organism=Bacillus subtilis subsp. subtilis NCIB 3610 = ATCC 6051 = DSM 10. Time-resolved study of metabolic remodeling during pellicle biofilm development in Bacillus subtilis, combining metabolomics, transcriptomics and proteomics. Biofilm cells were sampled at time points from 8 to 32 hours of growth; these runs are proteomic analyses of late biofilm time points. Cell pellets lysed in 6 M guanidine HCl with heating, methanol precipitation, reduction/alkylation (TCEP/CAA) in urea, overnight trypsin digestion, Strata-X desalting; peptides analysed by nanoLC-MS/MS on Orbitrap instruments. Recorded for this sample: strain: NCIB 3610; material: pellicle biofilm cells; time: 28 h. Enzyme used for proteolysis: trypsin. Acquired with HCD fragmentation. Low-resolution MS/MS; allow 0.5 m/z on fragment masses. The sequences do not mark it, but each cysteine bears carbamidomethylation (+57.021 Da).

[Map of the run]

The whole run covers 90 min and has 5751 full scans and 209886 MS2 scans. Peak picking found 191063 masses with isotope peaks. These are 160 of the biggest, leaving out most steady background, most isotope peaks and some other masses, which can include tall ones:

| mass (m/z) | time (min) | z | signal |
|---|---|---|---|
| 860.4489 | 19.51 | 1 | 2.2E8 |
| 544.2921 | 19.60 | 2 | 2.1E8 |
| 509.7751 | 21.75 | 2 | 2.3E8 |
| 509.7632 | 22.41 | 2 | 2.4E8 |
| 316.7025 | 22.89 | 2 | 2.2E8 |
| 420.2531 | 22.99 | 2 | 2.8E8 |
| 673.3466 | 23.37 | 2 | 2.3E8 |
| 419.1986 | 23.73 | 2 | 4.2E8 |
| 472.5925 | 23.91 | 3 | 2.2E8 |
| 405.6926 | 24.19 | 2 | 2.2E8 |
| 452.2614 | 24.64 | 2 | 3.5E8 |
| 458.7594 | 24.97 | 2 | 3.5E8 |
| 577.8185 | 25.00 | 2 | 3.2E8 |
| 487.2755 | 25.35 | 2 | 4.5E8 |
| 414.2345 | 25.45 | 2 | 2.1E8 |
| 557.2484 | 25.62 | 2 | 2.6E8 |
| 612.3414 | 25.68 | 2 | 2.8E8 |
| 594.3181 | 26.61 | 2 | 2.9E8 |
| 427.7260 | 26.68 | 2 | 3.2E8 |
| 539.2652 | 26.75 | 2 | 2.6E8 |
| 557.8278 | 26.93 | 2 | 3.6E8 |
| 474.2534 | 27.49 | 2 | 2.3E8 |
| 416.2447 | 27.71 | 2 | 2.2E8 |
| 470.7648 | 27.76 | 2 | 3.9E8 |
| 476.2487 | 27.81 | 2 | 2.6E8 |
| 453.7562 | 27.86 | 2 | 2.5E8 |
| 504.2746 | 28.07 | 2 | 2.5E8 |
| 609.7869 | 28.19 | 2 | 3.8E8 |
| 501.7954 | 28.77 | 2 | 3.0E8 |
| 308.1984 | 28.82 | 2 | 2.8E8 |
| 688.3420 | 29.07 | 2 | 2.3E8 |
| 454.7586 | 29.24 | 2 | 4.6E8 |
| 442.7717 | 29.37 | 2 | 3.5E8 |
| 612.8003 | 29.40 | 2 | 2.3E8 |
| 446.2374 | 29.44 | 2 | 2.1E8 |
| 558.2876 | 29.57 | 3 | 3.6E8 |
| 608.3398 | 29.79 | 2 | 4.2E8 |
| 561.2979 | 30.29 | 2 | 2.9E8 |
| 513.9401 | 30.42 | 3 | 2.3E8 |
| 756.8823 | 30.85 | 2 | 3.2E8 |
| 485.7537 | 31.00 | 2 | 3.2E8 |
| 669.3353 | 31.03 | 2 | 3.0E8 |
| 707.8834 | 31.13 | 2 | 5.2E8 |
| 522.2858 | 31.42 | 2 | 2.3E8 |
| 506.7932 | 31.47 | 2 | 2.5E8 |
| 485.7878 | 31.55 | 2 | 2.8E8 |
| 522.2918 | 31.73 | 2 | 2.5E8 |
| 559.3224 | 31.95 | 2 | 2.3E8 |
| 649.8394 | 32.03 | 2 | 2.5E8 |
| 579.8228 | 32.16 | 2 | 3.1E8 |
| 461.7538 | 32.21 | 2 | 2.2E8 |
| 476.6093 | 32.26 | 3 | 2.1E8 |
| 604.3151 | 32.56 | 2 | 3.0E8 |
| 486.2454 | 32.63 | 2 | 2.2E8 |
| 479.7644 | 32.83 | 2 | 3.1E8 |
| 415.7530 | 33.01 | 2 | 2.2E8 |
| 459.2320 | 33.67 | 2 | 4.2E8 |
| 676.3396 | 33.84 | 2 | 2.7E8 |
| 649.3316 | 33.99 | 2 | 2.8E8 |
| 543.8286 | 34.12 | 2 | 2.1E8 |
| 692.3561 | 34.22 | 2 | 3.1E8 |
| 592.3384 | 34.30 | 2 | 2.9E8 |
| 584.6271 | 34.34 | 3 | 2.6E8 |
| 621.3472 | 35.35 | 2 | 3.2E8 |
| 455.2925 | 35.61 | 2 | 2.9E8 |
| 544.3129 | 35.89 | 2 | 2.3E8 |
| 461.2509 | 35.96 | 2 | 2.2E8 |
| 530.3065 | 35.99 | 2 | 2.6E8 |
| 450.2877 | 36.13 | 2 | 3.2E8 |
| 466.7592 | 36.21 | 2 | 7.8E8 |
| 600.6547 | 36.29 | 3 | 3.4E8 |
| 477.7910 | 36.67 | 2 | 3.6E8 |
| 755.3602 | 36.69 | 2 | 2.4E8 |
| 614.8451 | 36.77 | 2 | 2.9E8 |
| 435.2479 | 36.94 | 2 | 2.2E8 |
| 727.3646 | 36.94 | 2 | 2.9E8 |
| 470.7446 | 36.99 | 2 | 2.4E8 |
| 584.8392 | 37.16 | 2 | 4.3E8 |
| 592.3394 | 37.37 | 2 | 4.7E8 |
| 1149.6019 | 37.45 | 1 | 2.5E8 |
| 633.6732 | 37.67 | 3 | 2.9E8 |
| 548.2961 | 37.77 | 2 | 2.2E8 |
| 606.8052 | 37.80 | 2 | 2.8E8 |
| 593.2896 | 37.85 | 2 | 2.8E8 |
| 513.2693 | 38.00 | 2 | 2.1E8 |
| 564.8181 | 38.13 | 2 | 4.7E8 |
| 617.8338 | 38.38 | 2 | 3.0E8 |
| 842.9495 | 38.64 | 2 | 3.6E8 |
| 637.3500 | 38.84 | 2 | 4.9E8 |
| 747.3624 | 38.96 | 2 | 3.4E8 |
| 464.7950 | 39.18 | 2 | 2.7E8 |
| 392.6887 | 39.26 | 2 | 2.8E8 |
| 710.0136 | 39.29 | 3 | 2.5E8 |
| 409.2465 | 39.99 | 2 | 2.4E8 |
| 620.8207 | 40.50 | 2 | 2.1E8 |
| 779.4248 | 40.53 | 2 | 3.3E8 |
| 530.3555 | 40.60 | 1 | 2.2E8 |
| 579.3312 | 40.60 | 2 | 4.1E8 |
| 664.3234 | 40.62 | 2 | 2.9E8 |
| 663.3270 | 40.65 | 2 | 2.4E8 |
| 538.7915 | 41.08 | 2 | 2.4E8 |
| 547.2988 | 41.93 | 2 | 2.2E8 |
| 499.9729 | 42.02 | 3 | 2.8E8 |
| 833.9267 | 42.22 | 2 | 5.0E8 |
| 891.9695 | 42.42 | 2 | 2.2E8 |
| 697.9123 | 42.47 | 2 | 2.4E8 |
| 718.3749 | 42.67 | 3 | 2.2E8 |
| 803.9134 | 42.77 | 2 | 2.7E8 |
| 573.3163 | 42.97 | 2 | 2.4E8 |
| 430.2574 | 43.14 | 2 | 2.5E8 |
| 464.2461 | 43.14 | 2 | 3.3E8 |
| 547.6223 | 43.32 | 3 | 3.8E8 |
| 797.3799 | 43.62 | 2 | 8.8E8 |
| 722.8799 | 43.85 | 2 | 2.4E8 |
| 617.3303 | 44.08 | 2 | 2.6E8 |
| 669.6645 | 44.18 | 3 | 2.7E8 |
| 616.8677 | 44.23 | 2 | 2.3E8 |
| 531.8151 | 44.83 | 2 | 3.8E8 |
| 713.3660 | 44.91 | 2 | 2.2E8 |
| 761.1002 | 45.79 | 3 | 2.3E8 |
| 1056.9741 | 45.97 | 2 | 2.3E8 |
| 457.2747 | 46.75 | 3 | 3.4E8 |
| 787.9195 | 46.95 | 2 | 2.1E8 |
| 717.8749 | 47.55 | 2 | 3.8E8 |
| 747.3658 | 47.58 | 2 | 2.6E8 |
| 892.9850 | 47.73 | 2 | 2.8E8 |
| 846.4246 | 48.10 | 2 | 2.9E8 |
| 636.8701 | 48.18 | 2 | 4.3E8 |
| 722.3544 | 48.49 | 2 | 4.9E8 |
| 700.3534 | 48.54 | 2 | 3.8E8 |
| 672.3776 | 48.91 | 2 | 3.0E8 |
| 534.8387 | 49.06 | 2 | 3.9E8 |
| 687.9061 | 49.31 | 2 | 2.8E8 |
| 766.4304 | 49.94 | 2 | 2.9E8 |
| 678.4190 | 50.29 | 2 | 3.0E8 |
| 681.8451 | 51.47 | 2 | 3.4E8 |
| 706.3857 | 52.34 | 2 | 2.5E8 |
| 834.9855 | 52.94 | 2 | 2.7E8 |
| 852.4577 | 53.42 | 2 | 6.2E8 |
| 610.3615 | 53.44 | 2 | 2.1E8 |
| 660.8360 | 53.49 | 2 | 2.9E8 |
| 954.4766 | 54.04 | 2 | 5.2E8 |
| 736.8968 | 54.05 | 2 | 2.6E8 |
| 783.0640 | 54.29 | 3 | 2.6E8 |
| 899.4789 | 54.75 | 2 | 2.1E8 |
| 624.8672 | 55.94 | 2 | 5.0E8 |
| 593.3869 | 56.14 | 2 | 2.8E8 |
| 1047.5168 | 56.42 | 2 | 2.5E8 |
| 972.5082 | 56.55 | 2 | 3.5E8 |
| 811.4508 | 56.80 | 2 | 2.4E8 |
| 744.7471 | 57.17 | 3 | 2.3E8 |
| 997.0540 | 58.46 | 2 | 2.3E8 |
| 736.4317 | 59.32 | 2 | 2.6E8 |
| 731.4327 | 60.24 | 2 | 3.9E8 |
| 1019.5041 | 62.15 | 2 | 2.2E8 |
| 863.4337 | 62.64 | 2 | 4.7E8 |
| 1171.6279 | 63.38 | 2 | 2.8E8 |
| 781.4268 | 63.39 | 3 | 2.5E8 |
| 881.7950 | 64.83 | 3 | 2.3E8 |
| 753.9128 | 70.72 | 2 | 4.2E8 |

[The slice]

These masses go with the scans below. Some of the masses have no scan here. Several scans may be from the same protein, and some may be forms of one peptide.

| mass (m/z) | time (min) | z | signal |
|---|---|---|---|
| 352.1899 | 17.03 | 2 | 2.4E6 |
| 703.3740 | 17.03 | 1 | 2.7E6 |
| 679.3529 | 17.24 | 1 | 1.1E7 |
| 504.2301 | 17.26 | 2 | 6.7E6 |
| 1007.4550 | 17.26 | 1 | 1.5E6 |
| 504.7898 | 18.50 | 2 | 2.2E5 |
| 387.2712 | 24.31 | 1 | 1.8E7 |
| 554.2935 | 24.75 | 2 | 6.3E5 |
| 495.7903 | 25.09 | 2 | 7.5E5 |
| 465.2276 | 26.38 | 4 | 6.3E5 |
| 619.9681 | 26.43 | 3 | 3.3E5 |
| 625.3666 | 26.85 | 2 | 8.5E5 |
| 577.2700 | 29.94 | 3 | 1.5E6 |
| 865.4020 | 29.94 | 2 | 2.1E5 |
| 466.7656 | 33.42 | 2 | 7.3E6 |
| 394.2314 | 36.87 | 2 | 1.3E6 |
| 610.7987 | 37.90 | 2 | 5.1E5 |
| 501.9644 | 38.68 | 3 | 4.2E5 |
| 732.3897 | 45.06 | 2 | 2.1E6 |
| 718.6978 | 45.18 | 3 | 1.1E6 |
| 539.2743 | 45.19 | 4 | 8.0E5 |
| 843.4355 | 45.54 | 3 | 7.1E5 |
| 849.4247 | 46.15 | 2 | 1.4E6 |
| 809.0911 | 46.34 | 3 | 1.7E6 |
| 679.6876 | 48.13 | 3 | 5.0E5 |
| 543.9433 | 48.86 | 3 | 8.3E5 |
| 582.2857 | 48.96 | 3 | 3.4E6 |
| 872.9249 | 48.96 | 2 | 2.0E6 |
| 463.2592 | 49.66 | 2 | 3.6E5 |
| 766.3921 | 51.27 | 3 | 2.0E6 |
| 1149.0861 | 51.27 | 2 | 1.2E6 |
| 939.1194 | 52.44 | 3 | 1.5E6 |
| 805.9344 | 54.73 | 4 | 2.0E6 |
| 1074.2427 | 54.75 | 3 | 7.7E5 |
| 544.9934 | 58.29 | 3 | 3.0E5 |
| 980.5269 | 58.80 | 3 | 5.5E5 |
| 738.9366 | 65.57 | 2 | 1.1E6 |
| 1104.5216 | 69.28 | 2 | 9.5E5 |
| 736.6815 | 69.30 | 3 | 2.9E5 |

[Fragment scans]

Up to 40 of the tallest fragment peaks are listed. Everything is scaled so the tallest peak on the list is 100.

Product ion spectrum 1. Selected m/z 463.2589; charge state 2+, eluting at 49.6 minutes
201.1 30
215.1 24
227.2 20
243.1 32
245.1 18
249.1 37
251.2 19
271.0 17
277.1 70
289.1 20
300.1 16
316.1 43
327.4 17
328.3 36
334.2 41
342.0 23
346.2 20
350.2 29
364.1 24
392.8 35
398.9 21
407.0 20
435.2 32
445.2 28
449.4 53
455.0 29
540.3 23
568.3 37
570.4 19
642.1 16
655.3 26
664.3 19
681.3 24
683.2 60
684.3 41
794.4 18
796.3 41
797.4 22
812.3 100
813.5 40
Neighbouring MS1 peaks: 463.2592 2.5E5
Interpretation: unknown

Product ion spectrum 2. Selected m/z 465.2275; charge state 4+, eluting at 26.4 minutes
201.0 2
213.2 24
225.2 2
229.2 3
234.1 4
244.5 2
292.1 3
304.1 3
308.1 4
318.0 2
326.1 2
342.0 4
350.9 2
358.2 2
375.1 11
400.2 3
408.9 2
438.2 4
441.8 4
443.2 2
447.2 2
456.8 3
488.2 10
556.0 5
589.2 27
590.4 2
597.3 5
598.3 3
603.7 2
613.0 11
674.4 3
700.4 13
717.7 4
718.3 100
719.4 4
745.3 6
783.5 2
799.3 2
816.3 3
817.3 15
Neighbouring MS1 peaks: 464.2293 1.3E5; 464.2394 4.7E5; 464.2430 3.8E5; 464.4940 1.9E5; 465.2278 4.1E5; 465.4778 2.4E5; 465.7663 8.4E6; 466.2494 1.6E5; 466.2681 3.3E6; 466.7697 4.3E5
Interpretation: HSGSNDFHIDNPVYKK (confidence 90%)
Identified fragments:
375.1	y6 2+
438.2	y3
441.8	b8 2+
556.0	b10 2+
613.0	b11 2+
745.3	b7
817.3	y14 2+

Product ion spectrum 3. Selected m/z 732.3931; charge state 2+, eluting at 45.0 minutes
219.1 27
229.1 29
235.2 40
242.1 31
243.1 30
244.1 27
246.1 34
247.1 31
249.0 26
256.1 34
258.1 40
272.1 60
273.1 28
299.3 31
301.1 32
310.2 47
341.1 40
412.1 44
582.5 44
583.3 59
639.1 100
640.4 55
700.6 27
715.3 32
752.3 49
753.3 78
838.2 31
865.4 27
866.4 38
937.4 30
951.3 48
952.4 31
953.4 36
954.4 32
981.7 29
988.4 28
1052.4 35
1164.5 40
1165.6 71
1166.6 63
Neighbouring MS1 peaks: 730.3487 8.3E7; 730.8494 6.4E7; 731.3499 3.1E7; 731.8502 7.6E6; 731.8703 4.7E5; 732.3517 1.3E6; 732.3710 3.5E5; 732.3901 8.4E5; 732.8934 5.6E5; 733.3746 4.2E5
Interpretation: AVQNDAILSELYK (confidence 90%)
Identified fragments:
299.3	b3
310.2	y2
583.3	y10 2+
639.1	y5
752.3	y6
865.4	y7
1165.6	y10
1166.6	y10 iso1

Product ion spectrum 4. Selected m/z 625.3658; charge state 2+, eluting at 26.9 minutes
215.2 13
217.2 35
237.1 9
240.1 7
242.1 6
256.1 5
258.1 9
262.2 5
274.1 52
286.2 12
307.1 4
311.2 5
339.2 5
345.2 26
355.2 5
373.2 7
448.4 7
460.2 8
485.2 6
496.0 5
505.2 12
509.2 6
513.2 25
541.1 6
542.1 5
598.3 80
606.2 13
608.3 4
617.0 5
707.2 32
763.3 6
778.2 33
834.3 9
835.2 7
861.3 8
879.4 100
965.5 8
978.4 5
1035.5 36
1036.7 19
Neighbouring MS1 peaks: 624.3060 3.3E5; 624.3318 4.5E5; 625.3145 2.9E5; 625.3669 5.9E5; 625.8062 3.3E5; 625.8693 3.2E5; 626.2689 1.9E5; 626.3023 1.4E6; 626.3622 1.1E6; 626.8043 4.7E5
Interpretation: not identified

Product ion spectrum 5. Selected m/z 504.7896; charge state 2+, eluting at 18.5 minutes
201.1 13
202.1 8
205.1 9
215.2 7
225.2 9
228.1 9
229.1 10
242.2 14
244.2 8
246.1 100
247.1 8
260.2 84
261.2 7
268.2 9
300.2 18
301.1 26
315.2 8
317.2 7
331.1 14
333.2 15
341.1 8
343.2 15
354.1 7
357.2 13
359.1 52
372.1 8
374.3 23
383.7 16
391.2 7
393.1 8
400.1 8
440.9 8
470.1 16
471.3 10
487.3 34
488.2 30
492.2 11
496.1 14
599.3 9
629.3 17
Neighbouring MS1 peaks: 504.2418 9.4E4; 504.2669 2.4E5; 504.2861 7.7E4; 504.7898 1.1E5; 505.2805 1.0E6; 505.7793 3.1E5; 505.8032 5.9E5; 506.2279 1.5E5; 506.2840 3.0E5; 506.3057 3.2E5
Interpretation: no peptide assigned

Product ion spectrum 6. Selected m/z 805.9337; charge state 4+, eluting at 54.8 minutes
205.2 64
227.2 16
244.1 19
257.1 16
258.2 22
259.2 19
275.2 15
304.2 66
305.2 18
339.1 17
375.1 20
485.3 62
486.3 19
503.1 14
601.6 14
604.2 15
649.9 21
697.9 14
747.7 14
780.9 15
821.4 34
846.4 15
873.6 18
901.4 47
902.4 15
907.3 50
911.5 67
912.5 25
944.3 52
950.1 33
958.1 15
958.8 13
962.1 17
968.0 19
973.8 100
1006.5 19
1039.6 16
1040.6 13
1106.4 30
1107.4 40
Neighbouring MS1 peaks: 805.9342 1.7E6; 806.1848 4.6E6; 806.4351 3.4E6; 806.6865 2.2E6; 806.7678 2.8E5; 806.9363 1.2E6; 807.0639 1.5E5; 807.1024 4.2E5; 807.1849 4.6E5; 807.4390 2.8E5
Interpretation: GFVAQTYDKPTVLCFVNQLKPESLPLQK (confidence 99%)
Identified fragments:
205.2	b2
257.1	y2-H2O
258.2	y2-NH3
275.2	y2
304.2	b3
375.1	b4
485.3	y4
486.3	y4 iso1
503.1	b5
604.2	b6
697.9	y12 2+
747.7	y13 2+
821.4	y14 2+
846.4	b22 3+
901.4	y15 2+
911.5	y8
912.5	y8 iso1
962.1	b17-H2O 2+
1039.6	y9
1040.6	y9 iso1
1106.4	y19 2+
1107.4	b10

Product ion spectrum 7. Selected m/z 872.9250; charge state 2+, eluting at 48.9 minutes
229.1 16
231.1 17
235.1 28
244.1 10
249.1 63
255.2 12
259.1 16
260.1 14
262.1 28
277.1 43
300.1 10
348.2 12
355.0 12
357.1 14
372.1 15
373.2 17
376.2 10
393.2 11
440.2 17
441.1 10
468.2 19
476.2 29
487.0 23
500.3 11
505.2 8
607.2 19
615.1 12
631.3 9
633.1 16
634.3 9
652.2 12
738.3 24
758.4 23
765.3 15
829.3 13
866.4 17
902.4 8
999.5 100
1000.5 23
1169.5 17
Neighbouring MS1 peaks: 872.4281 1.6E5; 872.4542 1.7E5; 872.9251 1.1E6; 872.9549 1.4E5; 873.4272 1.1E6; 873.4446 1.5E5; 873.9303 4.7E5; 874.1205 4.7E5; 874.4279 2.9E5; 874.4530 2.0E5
Interpretation: EFLDAGIPHLQMMKD (confidence 99%)
Identified fragments:
244.1	y2-H2O
249.1	a2
259.1	b2-H2O
262.1	y2
277.1	b2
372.1	b3-H2O
376.2	y3-NH3
393.2	y3
500.3	y8 2+
505.2	b4
633.1	b6
652.2	y5
765.3	y6
902.4	y7
999.5	y8
1000.5	y8 iso1
1169.5	y10

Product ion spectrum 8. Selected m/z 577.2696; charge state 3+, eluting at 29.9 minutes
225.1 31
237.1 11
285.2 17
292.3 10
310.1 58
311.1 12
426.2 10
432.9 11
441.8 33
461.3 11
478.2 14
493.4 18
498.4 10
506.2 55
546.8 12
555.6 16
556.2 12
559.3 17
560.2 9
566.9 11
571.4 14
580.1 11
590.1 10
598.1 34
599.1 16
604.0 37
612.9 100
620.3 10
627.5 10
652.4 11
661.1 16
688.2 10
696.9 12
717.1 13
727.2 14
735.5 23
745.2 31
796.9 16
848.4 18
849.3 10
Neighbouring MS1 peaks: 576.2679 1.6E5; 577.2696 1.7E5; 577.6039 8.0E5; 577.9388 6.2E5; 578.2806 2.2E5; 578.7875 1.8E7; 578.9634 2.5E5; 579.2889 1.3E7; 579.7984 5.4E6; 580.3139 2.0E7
Compared with scan 2, this peptide measures about 128.09 Da lighter. Shared peaks include scan 2's b7, b8 2+, b10 2+ and b11 2+. Moved by the same mass: scan 2's y3 to 310.1 (y2 here).
Interpretation: HSGSNDFHIDNPVYK (confidence 99%)
Identified fragments:
225.1	b2
310.1	y2
441.8	b8 2+
493.4	y8 2+
498.4	b9 2+
506.2	y4
546.8	b10-H2O 2+
555.6	b10 2+
566.9	y9 2+
571.4	parent-H2O 3+
598.1	b6
599.1	b6 iso1
612.9	b11 2+
620.3	y5
652.4	b12-H2O 2+
661.1	b12 2+
727.2	b7-H2O
745.2	b7
796.9	y14 2+
848.4	y7
849.3	y7 iso1

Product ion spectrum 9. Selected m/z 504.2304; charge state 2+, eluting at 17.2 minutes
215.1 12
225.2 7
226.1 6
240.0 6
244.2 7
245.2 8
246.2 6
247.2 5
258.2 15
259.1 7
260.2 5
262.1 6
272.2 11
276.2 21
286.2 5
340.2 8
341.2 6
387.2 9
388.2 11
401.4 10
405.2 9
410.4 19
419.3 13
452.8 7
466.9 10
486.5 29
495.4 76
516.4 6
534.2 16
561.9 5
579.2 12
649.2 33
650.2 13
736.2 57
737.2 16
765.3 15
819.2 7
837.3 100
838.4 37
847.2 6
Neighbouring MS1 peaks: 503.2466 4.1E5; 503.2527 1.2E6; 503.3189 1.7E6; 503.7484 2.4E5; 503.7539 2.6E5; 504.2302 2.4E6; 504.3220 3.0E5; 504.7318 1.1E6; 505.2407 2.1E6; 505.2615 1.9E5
Interpretation: GLTSDEEEK (confidence 99%)
Identified fragments:
244.2	a3
258.2	y2-H2O
272.2	b3
276.2	y2
387.2	y3-H2O
388.2	y3-NH3
405.2	y3
419.3	y7 2+
495.4	parent-H2O 2+
534.2	y4
649.2	y5
650.2	y5 iso1
736.2	y6
737.2	y6 iso1
819.2	y7-H2O
837.3	y7
838.4	y7 iso1

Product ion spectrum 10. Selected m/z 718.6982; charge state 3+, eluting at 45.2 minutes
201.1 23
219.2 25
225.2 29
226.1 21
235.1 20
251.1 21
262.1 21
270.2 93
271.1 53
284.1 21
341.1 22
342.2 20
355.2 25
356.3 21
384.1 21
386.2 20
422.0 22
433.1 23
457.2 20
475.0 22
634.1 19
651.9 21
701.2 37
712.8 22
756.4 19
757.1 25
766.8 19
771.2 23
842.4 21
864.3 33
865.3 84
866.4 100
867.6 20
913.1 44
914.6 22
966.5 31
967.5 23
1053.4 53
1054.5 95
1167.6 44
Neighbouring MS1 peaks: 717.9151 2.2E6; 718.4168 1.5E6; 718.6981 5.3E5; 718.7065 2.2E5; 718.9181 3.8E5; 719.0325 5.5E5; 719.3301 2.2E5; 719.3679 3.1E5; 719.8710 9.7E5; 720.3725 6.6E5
Interpretation: GGSQSLIHSLNFAAHMDQLK (confidence 90%)
Identified fragments:
386.2	y6 2+ or y10-H2O 3+
422.0	y7 2+
457.2	y8 2+
634.1	y5
651.9	y17 3+
712.8	parent-H2O 3+
756.4	y13 2+
771.2	y6
842.4	y7
913.1	y16 2+

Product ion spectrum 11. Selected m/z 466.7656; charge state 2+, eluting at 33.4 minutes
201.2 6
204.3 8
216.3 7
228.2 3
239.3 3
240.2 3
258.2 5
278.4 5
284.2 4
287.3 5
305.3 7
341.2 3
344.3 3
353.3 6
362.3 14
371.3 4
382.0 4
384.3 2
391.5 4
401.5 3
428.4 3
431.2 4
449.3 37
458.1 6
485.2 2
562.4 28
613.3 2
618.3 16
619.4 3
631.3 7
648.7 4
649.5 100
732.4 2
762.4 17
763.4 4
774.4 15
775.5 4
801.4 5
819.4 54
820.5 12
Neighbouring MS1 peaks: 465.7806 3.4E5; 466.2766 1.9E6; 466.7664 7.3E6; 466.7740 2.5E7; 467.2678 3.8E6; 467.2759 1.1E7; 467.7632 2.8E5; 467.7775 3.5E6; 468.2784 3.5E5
Interpretation: SAGVGGIIMK (confidence 90%)
Identified fragments:
216.3	b3
278.4	y2
287.3	a4
391.5	y3
618.3	y6
619.4	y6 iso1
774.4	y8
775.5	y8 iso1

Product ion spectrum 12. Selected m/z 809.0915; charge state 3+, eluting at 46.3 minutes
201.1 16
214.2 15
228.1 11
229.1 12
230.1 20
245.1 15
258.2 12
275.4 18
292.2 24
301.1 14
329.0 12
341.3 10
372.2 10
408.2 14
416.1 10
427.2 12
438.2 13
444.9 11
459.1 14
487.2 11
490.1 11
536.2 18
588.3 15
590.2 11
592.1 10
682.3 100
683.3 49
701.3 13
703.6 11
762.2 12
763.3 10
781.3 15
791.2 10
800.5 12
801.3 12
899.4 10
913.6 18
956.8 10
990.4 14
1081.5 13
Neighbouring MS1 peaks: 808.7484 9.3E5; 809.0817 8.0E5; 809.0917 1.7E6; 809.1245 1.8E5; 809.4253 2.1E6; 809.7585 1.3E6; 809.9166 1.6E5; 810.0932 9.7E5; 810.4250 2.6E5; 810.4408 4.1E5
Interpretation: AAADGGASGFILNAQTQAVPFYKK (confidence 90%)
Identified fragments:
214.2	b3
329.0	b4
438.2	y3
590.2	y15 3+
682.3	y5
683.3	y5 iso1
781.3	y6
956.8	y17 2+
1081.5	y9

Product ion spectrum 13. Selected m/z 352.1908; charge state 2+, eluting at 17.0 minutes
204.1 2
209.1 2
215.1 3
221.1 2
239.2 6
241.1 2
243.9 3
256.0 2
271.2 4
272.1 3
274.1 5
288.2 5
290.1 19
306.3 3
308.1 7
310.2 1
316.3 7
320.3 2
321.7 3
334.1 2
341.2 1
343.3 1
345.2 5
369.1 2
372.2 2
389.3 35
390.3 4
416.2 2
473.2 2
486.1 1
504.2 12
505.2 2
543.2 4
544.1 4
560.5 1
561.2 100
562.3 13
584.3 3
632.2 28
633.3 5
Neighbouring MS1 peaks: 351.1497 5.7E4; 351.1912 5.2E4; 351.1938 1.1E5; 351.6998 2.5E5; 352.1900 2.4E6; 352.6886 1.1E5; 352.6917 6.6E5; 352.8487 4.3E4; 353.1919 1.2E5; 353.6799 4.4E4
Interpretation: AAGDTLR (confidence 90%)
Identified fragments:
271.2	y2-NH3
288.2	y2
372.2	y3-NH3
389.3	y3
390.3	y3 iso1
416.2	b5
504.2	y4
505.2	y4 iso1
543.2	y5-H2O
561.2	y5
562.3	y5 iso1
632.2	y6
633.3	y6 iso1

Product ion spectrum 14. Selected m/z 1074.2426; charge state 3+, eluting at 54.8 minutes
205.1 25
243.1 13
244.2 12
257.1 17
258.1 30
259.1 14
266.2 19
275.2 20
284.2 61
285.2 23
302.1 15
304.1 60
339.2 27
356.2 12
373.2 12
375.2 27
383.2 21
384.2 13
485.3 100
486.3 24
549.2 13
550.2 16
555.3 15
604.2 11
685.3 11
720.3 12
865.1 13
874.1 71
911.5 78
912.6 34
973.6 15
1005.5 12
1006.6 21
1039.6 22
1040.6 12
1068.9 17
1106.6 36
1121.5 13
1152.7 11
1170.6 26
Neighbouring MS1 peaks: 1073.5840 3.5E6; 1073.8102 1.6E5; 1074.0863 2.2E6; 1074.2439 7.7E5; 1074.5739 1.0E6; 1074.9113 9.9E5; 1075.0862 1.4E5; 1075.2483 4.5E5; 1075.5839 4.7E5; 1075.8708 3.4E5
The same neutral mass as scan 6, in a different charge state and at about the same time. Recurring here: scan 6's b3, b4, b6, y2, y4, y8, y9 and y19 2+.
Interpretation: GFVAQTYDKPTVLCFVNQLKPESLPLQK (confidence 90%)
Identified fragments:
205.1	b2
243.1	y4 2+
257.1	y2-H2O
258.1	y2-NH3
275.2	y2
304.1	b3
375.2	b4
485.3	y4
486.3	y4 iso1
604.2	b6
685.3	y6
911.5	y8
912.6	y8 iso1
1039.6	y9
1040.6	y9 iso1
1106.6	y19 2+
1152.7	y10
1170.6	y20 2+

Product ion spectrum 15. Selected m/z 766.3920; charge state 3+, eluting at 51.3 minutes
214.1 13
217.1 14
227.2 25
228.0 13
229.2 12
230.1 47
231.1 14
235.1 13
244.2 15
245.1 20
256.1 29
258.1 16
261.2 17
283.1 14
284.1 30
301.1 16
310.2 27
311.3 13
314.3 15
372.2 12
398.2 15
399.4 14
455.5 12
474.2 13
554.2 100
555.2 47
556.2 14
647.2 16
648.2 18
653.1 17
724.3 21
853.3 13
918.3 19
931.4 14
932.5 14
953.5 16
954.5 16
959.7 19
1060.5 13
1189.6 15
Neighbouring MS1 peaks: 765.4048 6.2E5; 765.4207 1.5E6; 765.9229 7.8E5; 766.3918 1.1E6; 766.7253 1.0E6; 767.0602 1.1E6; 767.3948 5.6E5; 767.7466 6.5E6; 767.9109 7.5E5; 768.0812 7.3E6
Relative to scan 12, this peptide measures about 128.10 Da lighter. The peaks in common include that scan's b3. Moved by the same mass: scan 12's y3 to 310.2 (y2 here), y5 to 554.2 (y4 here), y9 to 953.5 (y8 here).
Interpretation: AAADGGASGFILNAQTQAVPFYK (confidence 90%)
Identified fragments:
214.1	b3
301.1	b8 2+ or a4
310.2	y2
554.2	y4
555.2	y4 iso1
724.3	y6
918.3	b11
953.5	y8

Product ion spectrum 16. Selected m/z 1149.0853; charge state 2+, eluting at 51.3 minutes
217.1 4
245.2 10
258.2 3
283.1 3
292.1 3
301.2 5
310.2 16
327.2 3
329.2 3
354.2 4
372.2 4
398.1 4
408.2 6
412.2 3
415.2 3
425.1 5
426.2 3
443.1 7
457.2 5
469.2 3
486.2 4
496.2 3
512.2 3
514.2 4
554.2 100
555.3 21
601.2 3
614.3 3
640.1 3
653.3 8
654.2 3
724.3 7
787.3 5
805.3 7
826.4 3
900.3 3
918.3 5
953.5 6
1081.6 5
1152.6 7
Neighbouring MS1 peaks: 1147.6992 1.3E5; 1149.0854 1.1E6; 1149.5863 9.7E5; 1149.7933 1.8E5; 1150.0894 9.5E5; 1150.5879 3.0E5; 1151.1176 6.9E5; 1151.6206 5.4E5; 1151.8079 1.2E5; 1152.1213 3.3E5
Same neutral mass as scan 15, at another charge and at about the same time. The peaks in common include scan 15's b11, y2, y4, y6 and y8.
Interpretation: AAADGGASGFILNAQTQAVPFYK (confidence 99%)
Identified fragments:
292.1	y2-H2O
301.2	a4
310.2	y2
329.2	b4
415.2	a6
425.1	b6-H2O
443.1	b6
457.2	y3
486.2	a7
496.2	b7-H2O
514.2	b7
554.2	y4
555.3	y4 iso1
601.2	b8
653.3	y5
654.2	y5 iso1
724.3	y6
787.3	b10-H2O
805.3	b10
900.3	b11-H2O
918.3	b11
953.5	y8
1081.6	y9
1152.6	y10

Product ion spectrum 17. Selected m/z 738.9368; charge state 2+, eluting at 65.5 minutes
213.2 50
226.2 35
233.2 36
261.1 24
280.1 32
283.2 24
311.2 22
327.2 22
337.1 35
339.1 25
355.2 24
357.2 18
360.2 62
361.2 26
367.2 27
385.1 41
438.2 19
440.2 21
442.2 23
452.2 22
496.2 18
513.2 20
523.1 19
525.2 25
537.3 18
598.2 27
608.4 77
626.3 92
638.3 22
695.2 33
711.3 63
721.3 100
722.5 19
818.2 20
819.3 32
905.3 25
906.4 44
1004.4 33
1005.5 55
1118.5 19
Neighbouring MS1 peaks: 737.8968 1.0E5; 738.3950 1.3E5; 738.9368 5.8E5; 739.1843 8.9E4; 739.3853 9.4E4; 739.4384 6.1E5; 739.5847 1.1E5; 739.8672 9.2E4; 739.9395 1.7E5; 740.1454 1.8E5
Interpretation: IVFIVSPQWFIK (confidence 98%)
Identified fragments:
213.2	b2
360.2	b3
721.3	y5
722.5	y5 iso1
818.2	y6
905.3	y7
1004.4	y8

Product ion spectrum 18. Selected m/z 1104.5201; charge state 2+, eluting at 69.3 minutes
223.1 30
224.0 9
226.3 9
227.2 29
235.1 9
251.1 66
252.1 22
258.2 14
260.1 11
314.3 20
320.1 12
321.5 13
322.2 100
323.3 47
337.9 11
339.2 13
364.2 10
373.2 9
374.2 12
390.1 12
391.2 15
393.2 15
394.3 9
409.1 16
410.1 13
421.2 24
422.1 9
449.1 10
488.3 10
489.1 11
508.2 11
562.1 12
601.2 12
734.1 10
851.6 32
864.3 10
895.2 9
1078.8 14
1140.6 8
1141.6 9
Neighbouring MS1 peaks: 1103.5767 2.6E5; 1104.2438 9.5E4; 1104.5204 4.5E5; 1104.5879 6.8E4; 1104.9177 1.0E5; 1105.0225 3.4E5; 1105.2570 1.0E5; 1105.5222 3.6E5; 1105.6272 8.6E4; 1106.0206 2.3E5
Interpretation: SYAVSPEYGDFEMMLDILK (confidence 99%)
Identified fragments:
223.1	a2
251.1	b2
260.1	y2
322.2	b3
373.2	y3
393.2	a4
421.2	b4
422.1	b4 iso1
488.3	y4
508.2	b5

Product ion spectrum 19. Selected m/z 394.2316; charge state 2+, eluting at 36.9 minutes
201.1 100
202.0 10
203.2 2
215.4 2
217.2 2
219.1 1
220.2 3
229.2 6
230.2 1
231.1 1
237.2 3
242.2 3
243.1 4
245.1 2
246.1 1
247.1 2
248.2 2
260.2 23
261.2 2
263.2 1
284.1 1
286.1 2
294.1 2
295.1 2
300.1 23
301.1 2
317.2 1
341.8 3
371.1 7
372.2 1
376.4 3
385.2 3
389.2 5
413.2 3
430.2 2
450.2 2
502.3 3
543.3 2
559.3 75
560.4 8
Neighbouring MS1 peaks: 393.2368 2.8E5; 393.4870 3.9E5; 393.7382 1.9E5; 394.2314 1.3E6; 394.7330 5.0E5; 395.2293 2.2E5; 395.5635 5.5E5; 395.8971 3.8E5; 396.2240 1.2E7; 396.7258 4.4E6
Interpretation: DIGLELK (confidence 65%)
Identified fragments:
201.1	a2
229.2	b2
242.2	y2-H2O
260.2	y2
389.2	y3
502.3	y4
559.3	y5
560.4	y5 iso1

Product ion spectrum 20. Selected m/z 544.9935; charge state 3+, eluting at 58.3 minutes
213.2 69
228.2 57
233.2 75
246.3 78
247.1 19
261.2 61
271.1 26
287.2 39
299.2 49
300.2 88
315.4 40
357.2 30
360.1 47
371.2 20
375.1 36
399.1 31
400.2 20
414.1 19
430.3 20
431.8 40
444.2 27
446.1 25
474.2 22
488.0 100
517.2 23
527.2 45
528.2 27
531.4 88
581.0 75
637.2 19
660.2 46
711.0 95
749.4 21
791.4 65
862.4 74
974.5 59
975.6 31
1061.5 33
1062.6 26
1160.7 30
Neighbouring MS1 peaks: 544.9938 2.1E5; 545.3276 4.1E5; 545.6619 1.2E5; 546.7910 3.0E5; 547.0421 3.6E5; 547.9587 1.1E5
Relative to scan 17, the neutral mass is about 156.10 Da heavier. Recurring here: scan 17's b2 and b3. Moved by the same mass: that scan's y6 to 974.5 (y7 here), y7 to 1061.5 (y8 here), y8 to 1160.7 (y9 here).
Interpretation: IVFIVSPQWFIKR (confidence 99%)
Identified fragments:
213.2	b2
360.1	b3
375.1	y5 2+
474.2	y11 3+
488.0	y7 2+
531.4	y8 2+
581.0	y9 2+
637.2	y10 2+
711.0	y11 2+
749.4	y5
974.5	y7
975.6	y7 iso1
1061.5	y8
1062.6	y8 iso1
1160.7	y9

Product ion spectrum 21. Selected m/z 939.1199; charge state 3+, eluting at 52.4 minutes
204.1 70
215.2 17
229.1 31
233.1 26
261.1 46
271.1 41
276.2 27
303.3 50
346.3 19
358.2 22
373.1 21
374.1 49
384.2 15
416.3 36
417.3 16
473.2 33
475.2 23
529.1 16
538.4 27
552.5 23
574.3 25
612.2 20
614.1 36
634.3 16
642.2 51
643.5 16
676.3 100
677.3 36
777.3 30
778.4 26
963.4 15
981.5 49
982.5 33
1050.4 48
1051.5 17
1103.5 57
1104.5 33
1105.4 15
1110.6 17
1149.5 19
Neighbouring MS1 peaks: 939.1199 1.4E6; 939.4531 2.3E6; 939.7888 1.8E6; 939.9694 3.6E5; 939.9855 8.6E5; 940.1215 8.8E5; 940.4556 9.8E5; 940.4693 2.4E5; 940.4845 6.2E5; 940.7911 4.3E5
Interpretation: LDEFHPSNYFQVNNEGFTPYLVGK (confidence 90%)
Identified fragments:
204.1	y2
229.1	b2
303.3	y3
358.2	b3
416.3	y4
552.5	b9 2+
642.2	b5
676.3	y6
677.3	y6 iso1
777.3	y7
963.4	y9-H2O
981.5	y9
982.5	y9 iso1
1103.5	b9
1104.5	b9 iso1
1110.6	y10

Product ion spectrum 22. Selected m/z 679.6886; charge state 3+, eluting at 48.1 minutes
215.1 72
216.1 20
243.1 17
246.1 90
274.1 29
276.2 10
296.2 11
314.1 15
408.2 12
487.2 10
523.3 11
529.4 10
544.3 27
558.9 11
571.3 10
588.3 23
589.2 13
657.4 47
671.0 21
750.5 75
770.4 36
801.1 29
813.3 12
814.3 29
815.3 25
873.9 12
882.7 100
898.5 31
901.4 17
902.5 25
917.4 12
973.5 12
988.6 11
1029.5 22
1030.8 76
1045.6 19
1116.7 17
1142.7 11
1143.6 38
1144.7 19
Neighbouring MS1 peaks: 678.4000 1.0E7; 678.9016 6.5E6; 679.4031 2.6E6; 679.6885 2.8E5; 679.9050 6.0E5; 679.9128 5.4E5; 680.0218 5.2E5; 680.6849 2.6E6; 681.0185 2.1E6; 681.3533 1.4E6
Interpretation: CIYTPSLDTGILDGVTRR (confidence 90%)
Identified fragments:
246.1	a2
274.1	b2
314.1	y2-NH3
544.3	y10 2+
571.3	y5-NH3
588.3	y5
750.5	y14 2+
801.1	y15 2+
882.7	y16 2+

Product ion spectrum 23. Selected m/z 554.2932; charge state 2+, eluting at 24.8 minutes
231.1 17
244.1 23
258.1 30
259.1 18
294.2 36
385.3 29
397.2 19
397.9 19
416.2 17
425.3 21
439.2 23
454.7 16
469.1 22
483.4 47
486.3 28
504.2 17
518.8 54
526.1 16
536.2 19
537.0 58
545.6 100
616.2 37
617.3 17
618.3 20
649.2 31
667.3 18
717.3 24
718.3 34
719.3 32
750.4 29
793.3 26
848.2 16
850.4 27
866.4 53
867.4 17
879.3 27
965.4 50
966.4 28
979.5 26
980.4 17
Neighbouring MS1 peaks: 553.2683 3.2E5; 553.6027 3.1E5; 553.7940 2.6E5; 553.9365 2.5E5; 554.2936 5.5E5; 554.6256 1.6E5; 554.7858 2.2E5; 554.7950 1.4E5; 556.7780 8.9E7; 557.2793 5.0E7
Relative to scan 13, the neutral mass is about 404.20 Da heavier. Shared peaks include scan 13's b5. Moved by the same mass: scan 13's y3 to 793.3 (y6 here), y5 to 965.4 (y8 here).
Interpretation: AAGDTLREFK (confidence 99%)
Identified fragments:
294.2	y2
397.2	y6 2+
416.2	b5
454.7	y7 2+
483.4	y8 2+
518.8	y9 2+
545.6	parent-H2O 2+
667.3	b7-H2O
793.3	y6
965.4	y8
966.4	y8 iso1

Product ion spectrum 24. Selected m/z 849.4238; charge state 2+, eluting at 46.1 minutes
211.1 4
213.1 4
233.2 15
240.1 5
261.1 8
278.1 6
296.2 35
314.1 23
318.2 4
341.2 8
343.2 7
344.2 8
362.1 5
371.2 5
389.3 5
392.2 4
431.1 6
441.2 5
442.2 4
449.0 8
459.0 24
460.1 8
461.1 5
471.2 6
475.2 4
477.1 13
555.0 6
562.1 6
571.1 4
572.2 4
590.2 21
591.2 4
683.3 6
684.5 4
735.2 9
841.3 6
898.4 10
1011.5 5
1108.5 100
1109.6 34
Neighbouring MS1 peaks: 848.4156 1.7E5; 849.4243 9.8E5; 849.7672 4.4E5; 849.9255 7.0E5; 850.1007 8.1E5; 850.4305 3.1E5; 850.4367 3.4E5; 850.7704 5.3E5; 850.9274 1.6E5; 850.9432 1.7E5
Interpretation: DPTYLPIYGSSELSR (confidence 99%)
Identified fragments:
213.1	b2
296.2	b3-H2O
314.1	b3
459.0	b4-H2O
460.1	b4-H2O iso1
477.1	b4
555.0	y10 2+
572.2	b5-H2O
590.2	b5
591.2	y5
735.2	y7
898.4	y8
1011.5	y9
1108.5	y10
1109.6	y10 iso1

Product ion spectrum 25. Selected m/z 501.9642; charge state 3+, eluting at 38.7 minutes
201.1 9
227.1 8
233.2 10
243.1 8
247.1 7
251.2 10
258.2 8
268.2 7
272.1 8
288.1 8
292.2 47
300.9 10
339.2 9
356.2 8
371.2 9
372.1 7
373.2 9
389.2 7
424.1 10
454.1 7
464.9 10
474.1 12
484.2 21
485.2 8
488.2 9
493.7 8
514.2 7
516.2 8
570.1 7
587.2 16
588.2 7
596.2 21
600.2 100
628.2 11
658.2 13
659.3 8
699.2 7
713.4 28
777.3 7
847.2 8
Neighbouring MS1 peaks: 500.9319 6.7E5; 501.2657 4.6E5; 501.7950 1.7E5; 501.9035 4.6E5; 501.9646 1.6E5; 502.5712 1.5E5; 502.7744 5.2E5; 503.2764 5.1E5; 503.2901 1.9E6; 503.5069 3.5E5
Interpretation: ISASGLVAFALK(but)EK (confidence 40%)
Identified fragments:
201.1	b2
272.1	b3
424.1	b9 2+
474.1	y3
488.2	y8 2+
516.2	b11 2+
587.2	y4
588.2	y4 iso1
600.2	a7
628.2	b7
658.2	y5
699.2	b8

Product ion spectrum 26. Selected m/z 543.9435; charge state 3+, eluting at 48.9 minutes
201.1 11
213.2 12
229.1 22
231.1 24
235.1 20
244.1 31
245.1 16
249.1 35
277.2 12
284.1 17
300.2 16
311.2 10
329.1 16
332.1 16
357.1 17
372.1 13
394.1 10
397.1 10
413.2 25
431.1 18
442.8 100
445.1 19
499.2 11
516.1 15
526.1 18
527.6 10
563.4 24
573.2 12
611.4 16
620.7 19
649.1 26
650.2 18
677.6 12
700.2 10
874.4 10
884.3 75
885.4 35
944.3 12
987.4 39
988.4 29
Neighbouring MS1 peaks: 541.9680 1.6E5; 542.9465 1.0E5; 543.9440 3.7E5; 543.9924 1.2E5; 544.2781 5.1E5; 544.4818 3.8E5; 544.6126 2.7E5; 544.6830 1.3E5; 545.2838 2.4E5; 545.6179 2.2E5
Relative to scan 7, this peptide measures about 115.03 Da lighter. Recurring here: that scan's b2. Moved by the same mass, divided by the ion's charge: that scan's y8 to 884.3 (y7 here), y8 2+ to 442.8 (y7 2+ here).
Interpretation: EFLDAGIPHLQMMK (confidence 99%)
Identified fragments:
249.1	a2
277.2	b2
372.1	b3-H2O
413.2	b8-H2O 2+
442.8	y7 2+
499.2	y8 2+
527.6	y9 2+
563.4	y10 2+
611.4	b11 2+
677.6	y12 2+
884.3	y7
885.4	y7 iso1

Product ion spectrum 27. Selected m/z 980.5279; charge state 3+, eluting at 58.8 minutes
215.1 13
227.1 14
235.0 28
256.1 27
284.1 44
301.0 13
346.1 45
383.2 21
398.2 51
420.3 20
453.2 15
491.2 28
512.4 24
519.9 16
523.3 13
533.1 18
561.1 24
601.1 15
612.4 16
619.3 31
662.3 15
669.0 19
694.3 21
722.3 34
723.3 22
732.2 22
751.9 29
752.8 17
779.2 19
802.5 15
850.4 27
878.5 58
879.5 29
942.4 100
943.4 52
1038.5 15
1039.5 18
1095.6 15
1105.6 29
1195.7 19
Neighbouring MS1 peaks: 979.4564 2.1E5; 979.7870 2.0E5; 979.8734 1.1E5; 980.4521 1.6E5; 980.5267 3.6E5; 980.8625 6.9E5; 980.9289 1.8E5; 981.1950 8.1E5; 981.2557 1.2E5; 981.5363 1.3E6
Interpretation: IIREPIGVCGQITPWNYPLLQASWK (confidence 99%)
Identified fragments:
227.1	b2
383.2	b3
420.3	y3
491.2	y4
512.4	b4
519.9	b9 2+
612.4	b11 2+
619.3	y5
669.0	b12 2+
722.3	b6
732.2	y6
751.9	y12 2+
779.2	b7
802.5	y13 2+
878.5	b8
879.5	b8 iso1
942.4	y8
943.4	y8 iso1
1038.5	b9
1095.6	b10
1105.6	y9
1195.7	a11

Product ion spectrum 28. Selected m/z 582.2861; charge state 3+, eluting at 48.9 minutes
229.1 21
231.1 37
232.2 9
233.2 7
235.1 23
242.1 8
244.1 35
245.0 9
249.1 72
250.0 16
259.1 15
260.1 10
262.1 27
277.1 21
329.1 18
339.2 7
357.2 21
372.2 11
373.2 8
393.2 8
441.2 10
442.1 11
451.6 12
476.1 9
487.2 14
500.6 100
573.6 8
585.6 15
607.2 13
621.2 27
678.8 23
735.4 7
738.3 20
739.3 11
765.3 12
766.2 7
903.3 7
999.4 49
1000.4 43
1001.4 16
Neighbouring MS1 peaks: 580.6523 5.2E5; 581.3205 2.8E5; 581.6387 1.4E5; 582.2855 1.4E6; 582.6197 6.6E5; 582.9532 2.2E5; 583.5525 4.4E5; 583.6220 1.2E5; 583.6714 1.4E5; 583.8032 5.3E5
Same neutral mass as scan 7, at another charge and at about the same time. The peaks in common include scan 7's b2, y2, y3, y6, y8 and y8 2+.
Interpretation: EFLDAGIPHLQMMKD (confidence 99%)
Identified fragments:
244.1	y2-H2O or b4-H2O 2+
249.1	a2
259.1	b2-H2O
262.1	y2
277.1	b2
372.2	b3-H2O
393.2	y3
451.6	y7 2+
487.2	b4-H2O
500.6	y8 2+
585.6	y10 2+
621.2	y11 2+
678.8	y12 2+
765.3	y6
766.2	y6 iso1
999.4	y8

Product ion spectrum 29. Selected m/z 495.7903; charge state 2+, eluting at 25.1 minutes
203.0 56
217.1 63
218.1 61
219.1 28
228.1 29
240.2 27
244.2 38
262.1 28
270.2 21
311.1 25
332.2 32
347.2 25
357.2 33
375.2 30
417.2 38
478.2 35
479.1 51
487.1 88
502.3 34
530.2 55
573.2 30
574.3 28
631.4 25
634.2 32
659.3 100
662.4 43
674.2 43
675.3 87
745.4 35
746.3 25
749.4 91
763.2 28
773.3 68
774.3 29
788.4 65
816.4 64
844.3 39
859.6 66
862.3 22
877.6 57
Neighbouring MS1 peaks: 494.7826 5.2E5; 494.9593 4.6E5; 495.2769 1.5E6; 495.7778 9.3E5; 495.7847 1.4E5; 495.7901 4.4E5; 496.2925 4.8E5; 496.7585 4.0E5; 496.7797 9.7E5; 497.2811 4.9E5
Interpretation: RFIIENAK (confidence 98%)
Identified fragments:
218.1	y2
332.2	y3
417.2	b3
530.2	b4
574.3	y5
659.3	b5
773.3	b6
774.3	b6 iso1
844.3	b7

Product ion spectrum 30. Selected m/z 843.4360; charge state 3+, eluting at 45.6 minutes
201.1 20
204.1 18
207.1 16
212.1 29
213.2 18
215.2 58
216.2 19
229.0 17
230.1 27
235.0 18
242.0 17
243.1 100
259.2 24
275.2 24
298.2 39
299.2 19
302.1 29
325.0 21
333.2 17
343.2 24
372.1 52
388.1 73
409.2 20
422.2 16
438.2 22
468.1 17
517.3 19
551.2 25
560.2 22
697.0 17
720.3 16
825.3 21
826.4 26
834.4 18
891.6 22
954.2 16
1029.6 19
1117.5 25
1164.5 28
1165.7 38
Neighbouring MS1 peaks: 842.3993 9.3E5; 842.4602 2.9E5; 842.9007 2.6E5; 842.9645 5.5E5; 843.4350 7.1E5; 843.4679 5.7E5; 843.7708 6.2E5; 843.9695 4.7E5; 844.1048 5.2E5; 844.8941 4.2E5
Interpretation: IEEVNYGSQSGEATSALQLLYKK (confidence 90%)
Identified fragments:
215.2	a2
243.1	b2
275.2	y2
372.1	b3
438.2	y3
551.2	y4
1029.6	y19 2+
1164.5	b11 or y10

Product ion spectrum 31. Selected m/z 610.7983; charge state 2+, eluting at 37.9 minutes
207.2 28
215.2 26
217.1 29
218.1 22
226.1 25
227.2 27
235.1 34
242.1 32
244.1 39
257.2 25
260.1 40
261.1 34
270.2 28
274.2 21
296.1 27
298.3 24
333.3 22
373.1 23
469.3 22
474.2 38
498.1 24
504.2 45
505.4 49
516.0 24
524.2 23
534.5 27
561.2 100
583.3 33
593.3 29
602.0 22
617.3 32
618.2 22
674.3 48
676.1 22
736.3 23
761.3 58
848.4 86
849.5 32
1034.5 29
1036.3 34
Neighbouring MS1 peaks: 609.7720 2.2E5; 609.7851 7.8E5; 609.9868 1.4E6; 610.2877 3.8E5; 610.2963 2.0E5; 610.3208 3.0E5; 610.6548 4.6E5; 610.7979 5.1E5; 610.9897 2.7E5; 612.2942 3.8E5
Interpretation: GEWSSLSGLER (confidence 99%)
Identified fragments:
373.1	b3
474.2	y4
561.2	y5
602.0	parent-H2O 2+
674.3	y6
761.3	y7
848.4	y8
849.5	y8 iso1
1034.5	y9

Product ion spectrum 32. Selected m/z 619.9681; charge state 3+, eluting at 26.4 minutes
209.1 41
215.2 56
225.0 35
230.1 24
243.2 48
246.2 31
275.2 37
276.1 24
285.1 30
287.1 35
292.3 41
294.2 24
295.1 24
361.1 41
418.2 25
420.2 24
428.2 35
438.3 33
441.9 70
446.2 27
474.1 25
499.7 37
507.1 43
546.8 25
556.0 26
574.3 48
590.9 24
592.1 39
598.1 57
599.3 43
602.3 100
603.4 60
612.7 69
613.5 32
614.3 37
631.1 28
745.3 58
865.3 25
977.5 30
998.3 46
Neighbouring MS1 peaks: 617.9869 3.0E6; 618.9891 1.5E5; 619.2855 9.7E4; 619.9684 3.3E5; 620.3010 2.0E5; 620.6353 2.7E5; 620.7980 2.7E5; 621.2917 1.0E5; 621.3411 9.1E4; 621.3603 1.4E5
Same neutral mass as scan 2, at another charge and at about the same time. The peaks in common include scan 2's b8 2+, b10 2+, b11 2+ and y3.
Interpretation: HSGSNDFHIDNPVYKK (confidence 99%)
Identified fragments:
225.0	b2
275.2	y2
295.1	b8 3+
420.2	y3-H2O
438.3	y3
441.9	b8 2+
546.8	b10-H2O 2+
556.0	b10 2+
574.3	y15 3+
598.1	b6
612.7	b11 2+
631.1	y10 2+
745.3	y12 2+ or b7
865.3	b8-NH3

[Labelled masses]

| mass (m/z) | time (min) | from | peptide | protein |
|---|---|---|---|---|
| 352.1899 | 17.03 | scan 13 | AAGDTLR | tatAy |
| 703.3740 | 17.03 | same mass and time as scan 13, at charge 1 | AAGDTLR | tatAy |
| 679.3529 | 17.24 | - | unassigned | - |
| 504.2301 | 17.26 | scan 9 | GLTSDEEEK | tatAy |
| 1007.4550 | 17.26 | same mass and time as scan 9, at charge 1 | GLTSDEEEK | tatAy |
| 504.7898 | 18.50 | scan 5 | unassigned | - |
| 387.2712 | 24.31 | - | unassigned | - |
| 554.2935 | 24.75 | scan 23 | AAGDTLREFK | tatAy |
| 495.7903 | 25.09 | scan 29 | RFIIENAK | pabC |
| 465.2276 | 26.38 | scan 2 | HSGSNDFHIDNPVYKK | dltD |
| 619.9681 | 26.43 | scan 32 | HSGSNDFHIDNPVYKK | dltD |
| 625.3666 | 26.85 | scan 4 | unassigned | - |
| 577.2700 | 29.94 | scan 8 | HSGSNDFHIDNPVYK | dltD |
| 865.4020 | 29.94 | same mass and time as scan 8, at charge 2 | HSGSNDFHIDNPVYK | dltD |
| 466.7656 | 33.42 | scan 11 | SAGVGGIIMK | yjcF |
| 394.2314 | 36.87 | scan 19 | DIGLELK (uncertain) | pabC, if the peptide is right |
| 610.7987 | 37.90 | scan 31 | GEWSSLSGLER | gbsA |
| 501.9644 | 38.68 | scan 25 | ISASGLVAFALK(but)EK (only a guess) | Uncharacterized protein (A0AC61Z0X5), if the peptide is right |
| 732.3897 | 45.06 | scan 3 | AVQNDAILSELYK | dltD |
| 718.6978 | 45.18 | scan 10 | GGSQSLIHSLNFAAHMDQLK | dltD |
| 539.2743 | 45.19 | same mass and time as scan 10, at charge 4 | GGSQSLIHSLNFAAHMDQLK | dltD |
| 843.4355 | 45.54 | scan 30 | IEEVNYGSQSGEATSALQLLYKK | pabC |
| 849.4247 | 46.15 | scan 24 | DPTYLPIYGSSELSR | dltD |
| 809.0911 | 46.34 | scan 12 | AAADGGASGFILNAQTQAVPFYKK | yjcF |
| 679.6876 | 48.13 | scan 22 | CIYTPSLDTGILDGVTRR | pabC |
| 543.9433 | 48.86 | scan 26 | EFLDAGIPHLQMMK | yjcF |
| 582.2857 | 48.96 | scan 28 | EFLDAGIPHLQMMKD | yjcF |
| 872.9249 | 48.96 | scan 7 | EFLDAGIPHLQMMKD | yjcF |
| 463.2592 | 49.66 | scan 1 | unassigned | - |
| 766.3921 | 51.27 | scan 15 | AAADGGASGFILNAQTQAVPFYK | yjcF |
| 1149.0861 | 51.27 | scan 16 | AAADGGASGFILNAQTQAVPFYK | yjcF |
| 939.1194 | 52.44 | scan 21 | LDEFHPSNYFQVNNEGFTPYLVGK | dltD |
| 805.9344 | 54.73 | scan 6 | GFVAQTYDKPTVLCFVNQLKPESLPLQK | pabC |
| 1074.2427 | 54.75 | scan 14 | GFVAQTYDKPTVLCFVNQLKPESLPLQK | pabC |
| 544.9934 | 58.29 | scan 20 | IVFIVSPQWFIKR | dltD |
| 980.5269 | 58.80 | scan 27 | IIREPIGVCGQITPWNYPLLQASWK | gbsA |
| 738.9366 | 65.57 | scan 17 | IVFIVSPQWFIK | dltD |
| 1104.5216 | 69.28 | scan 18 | SYAVSPEYGDFEMMLDILK | dltD |
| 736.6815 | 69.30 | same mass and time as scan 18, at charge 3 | SYAVSPEYGDFEMMLDILK | dltD |

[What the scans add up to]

- Scans 2, 3, 8, 10, 17, 18, 20, 21, 24 and 32: 9 peptides of Protein DltD (dltD, P39578). These scans cover residues 60-118, 122-134, 176-188, 254-269 and 285-303 of its 392 residues.
- Scans 6, 14, 22, 29 and 30: 4 peptides of Aminodeoxychorismate lyase (pabC, P28821). These scans cover residues 100-127, 192-216 and 253-275 of its 293 residues. Scan 19 may belong here too.
- Scans 7, 11, 12, 15, 16, 26 and 28: 5 peptides of Uncharacterized N-acetyltransferase YjcF (yjcF, O31628). These scans cover residues 79-88, 93-116 and 126-140 of its 140 residues.
- Scans 9, 13 and 23: 3 peptides of Sec-independent protein translocase protein TatAy (tatAy, O05522). These scans cover residues 30-39 and 44-52 of its 57 residues.
- Scans 27 and 31: 2 peptides of Betaine aldehyde dehydrogenase (gbsA, P71016). These scans cover residues 56-66 and 136-160 of its 490 residues.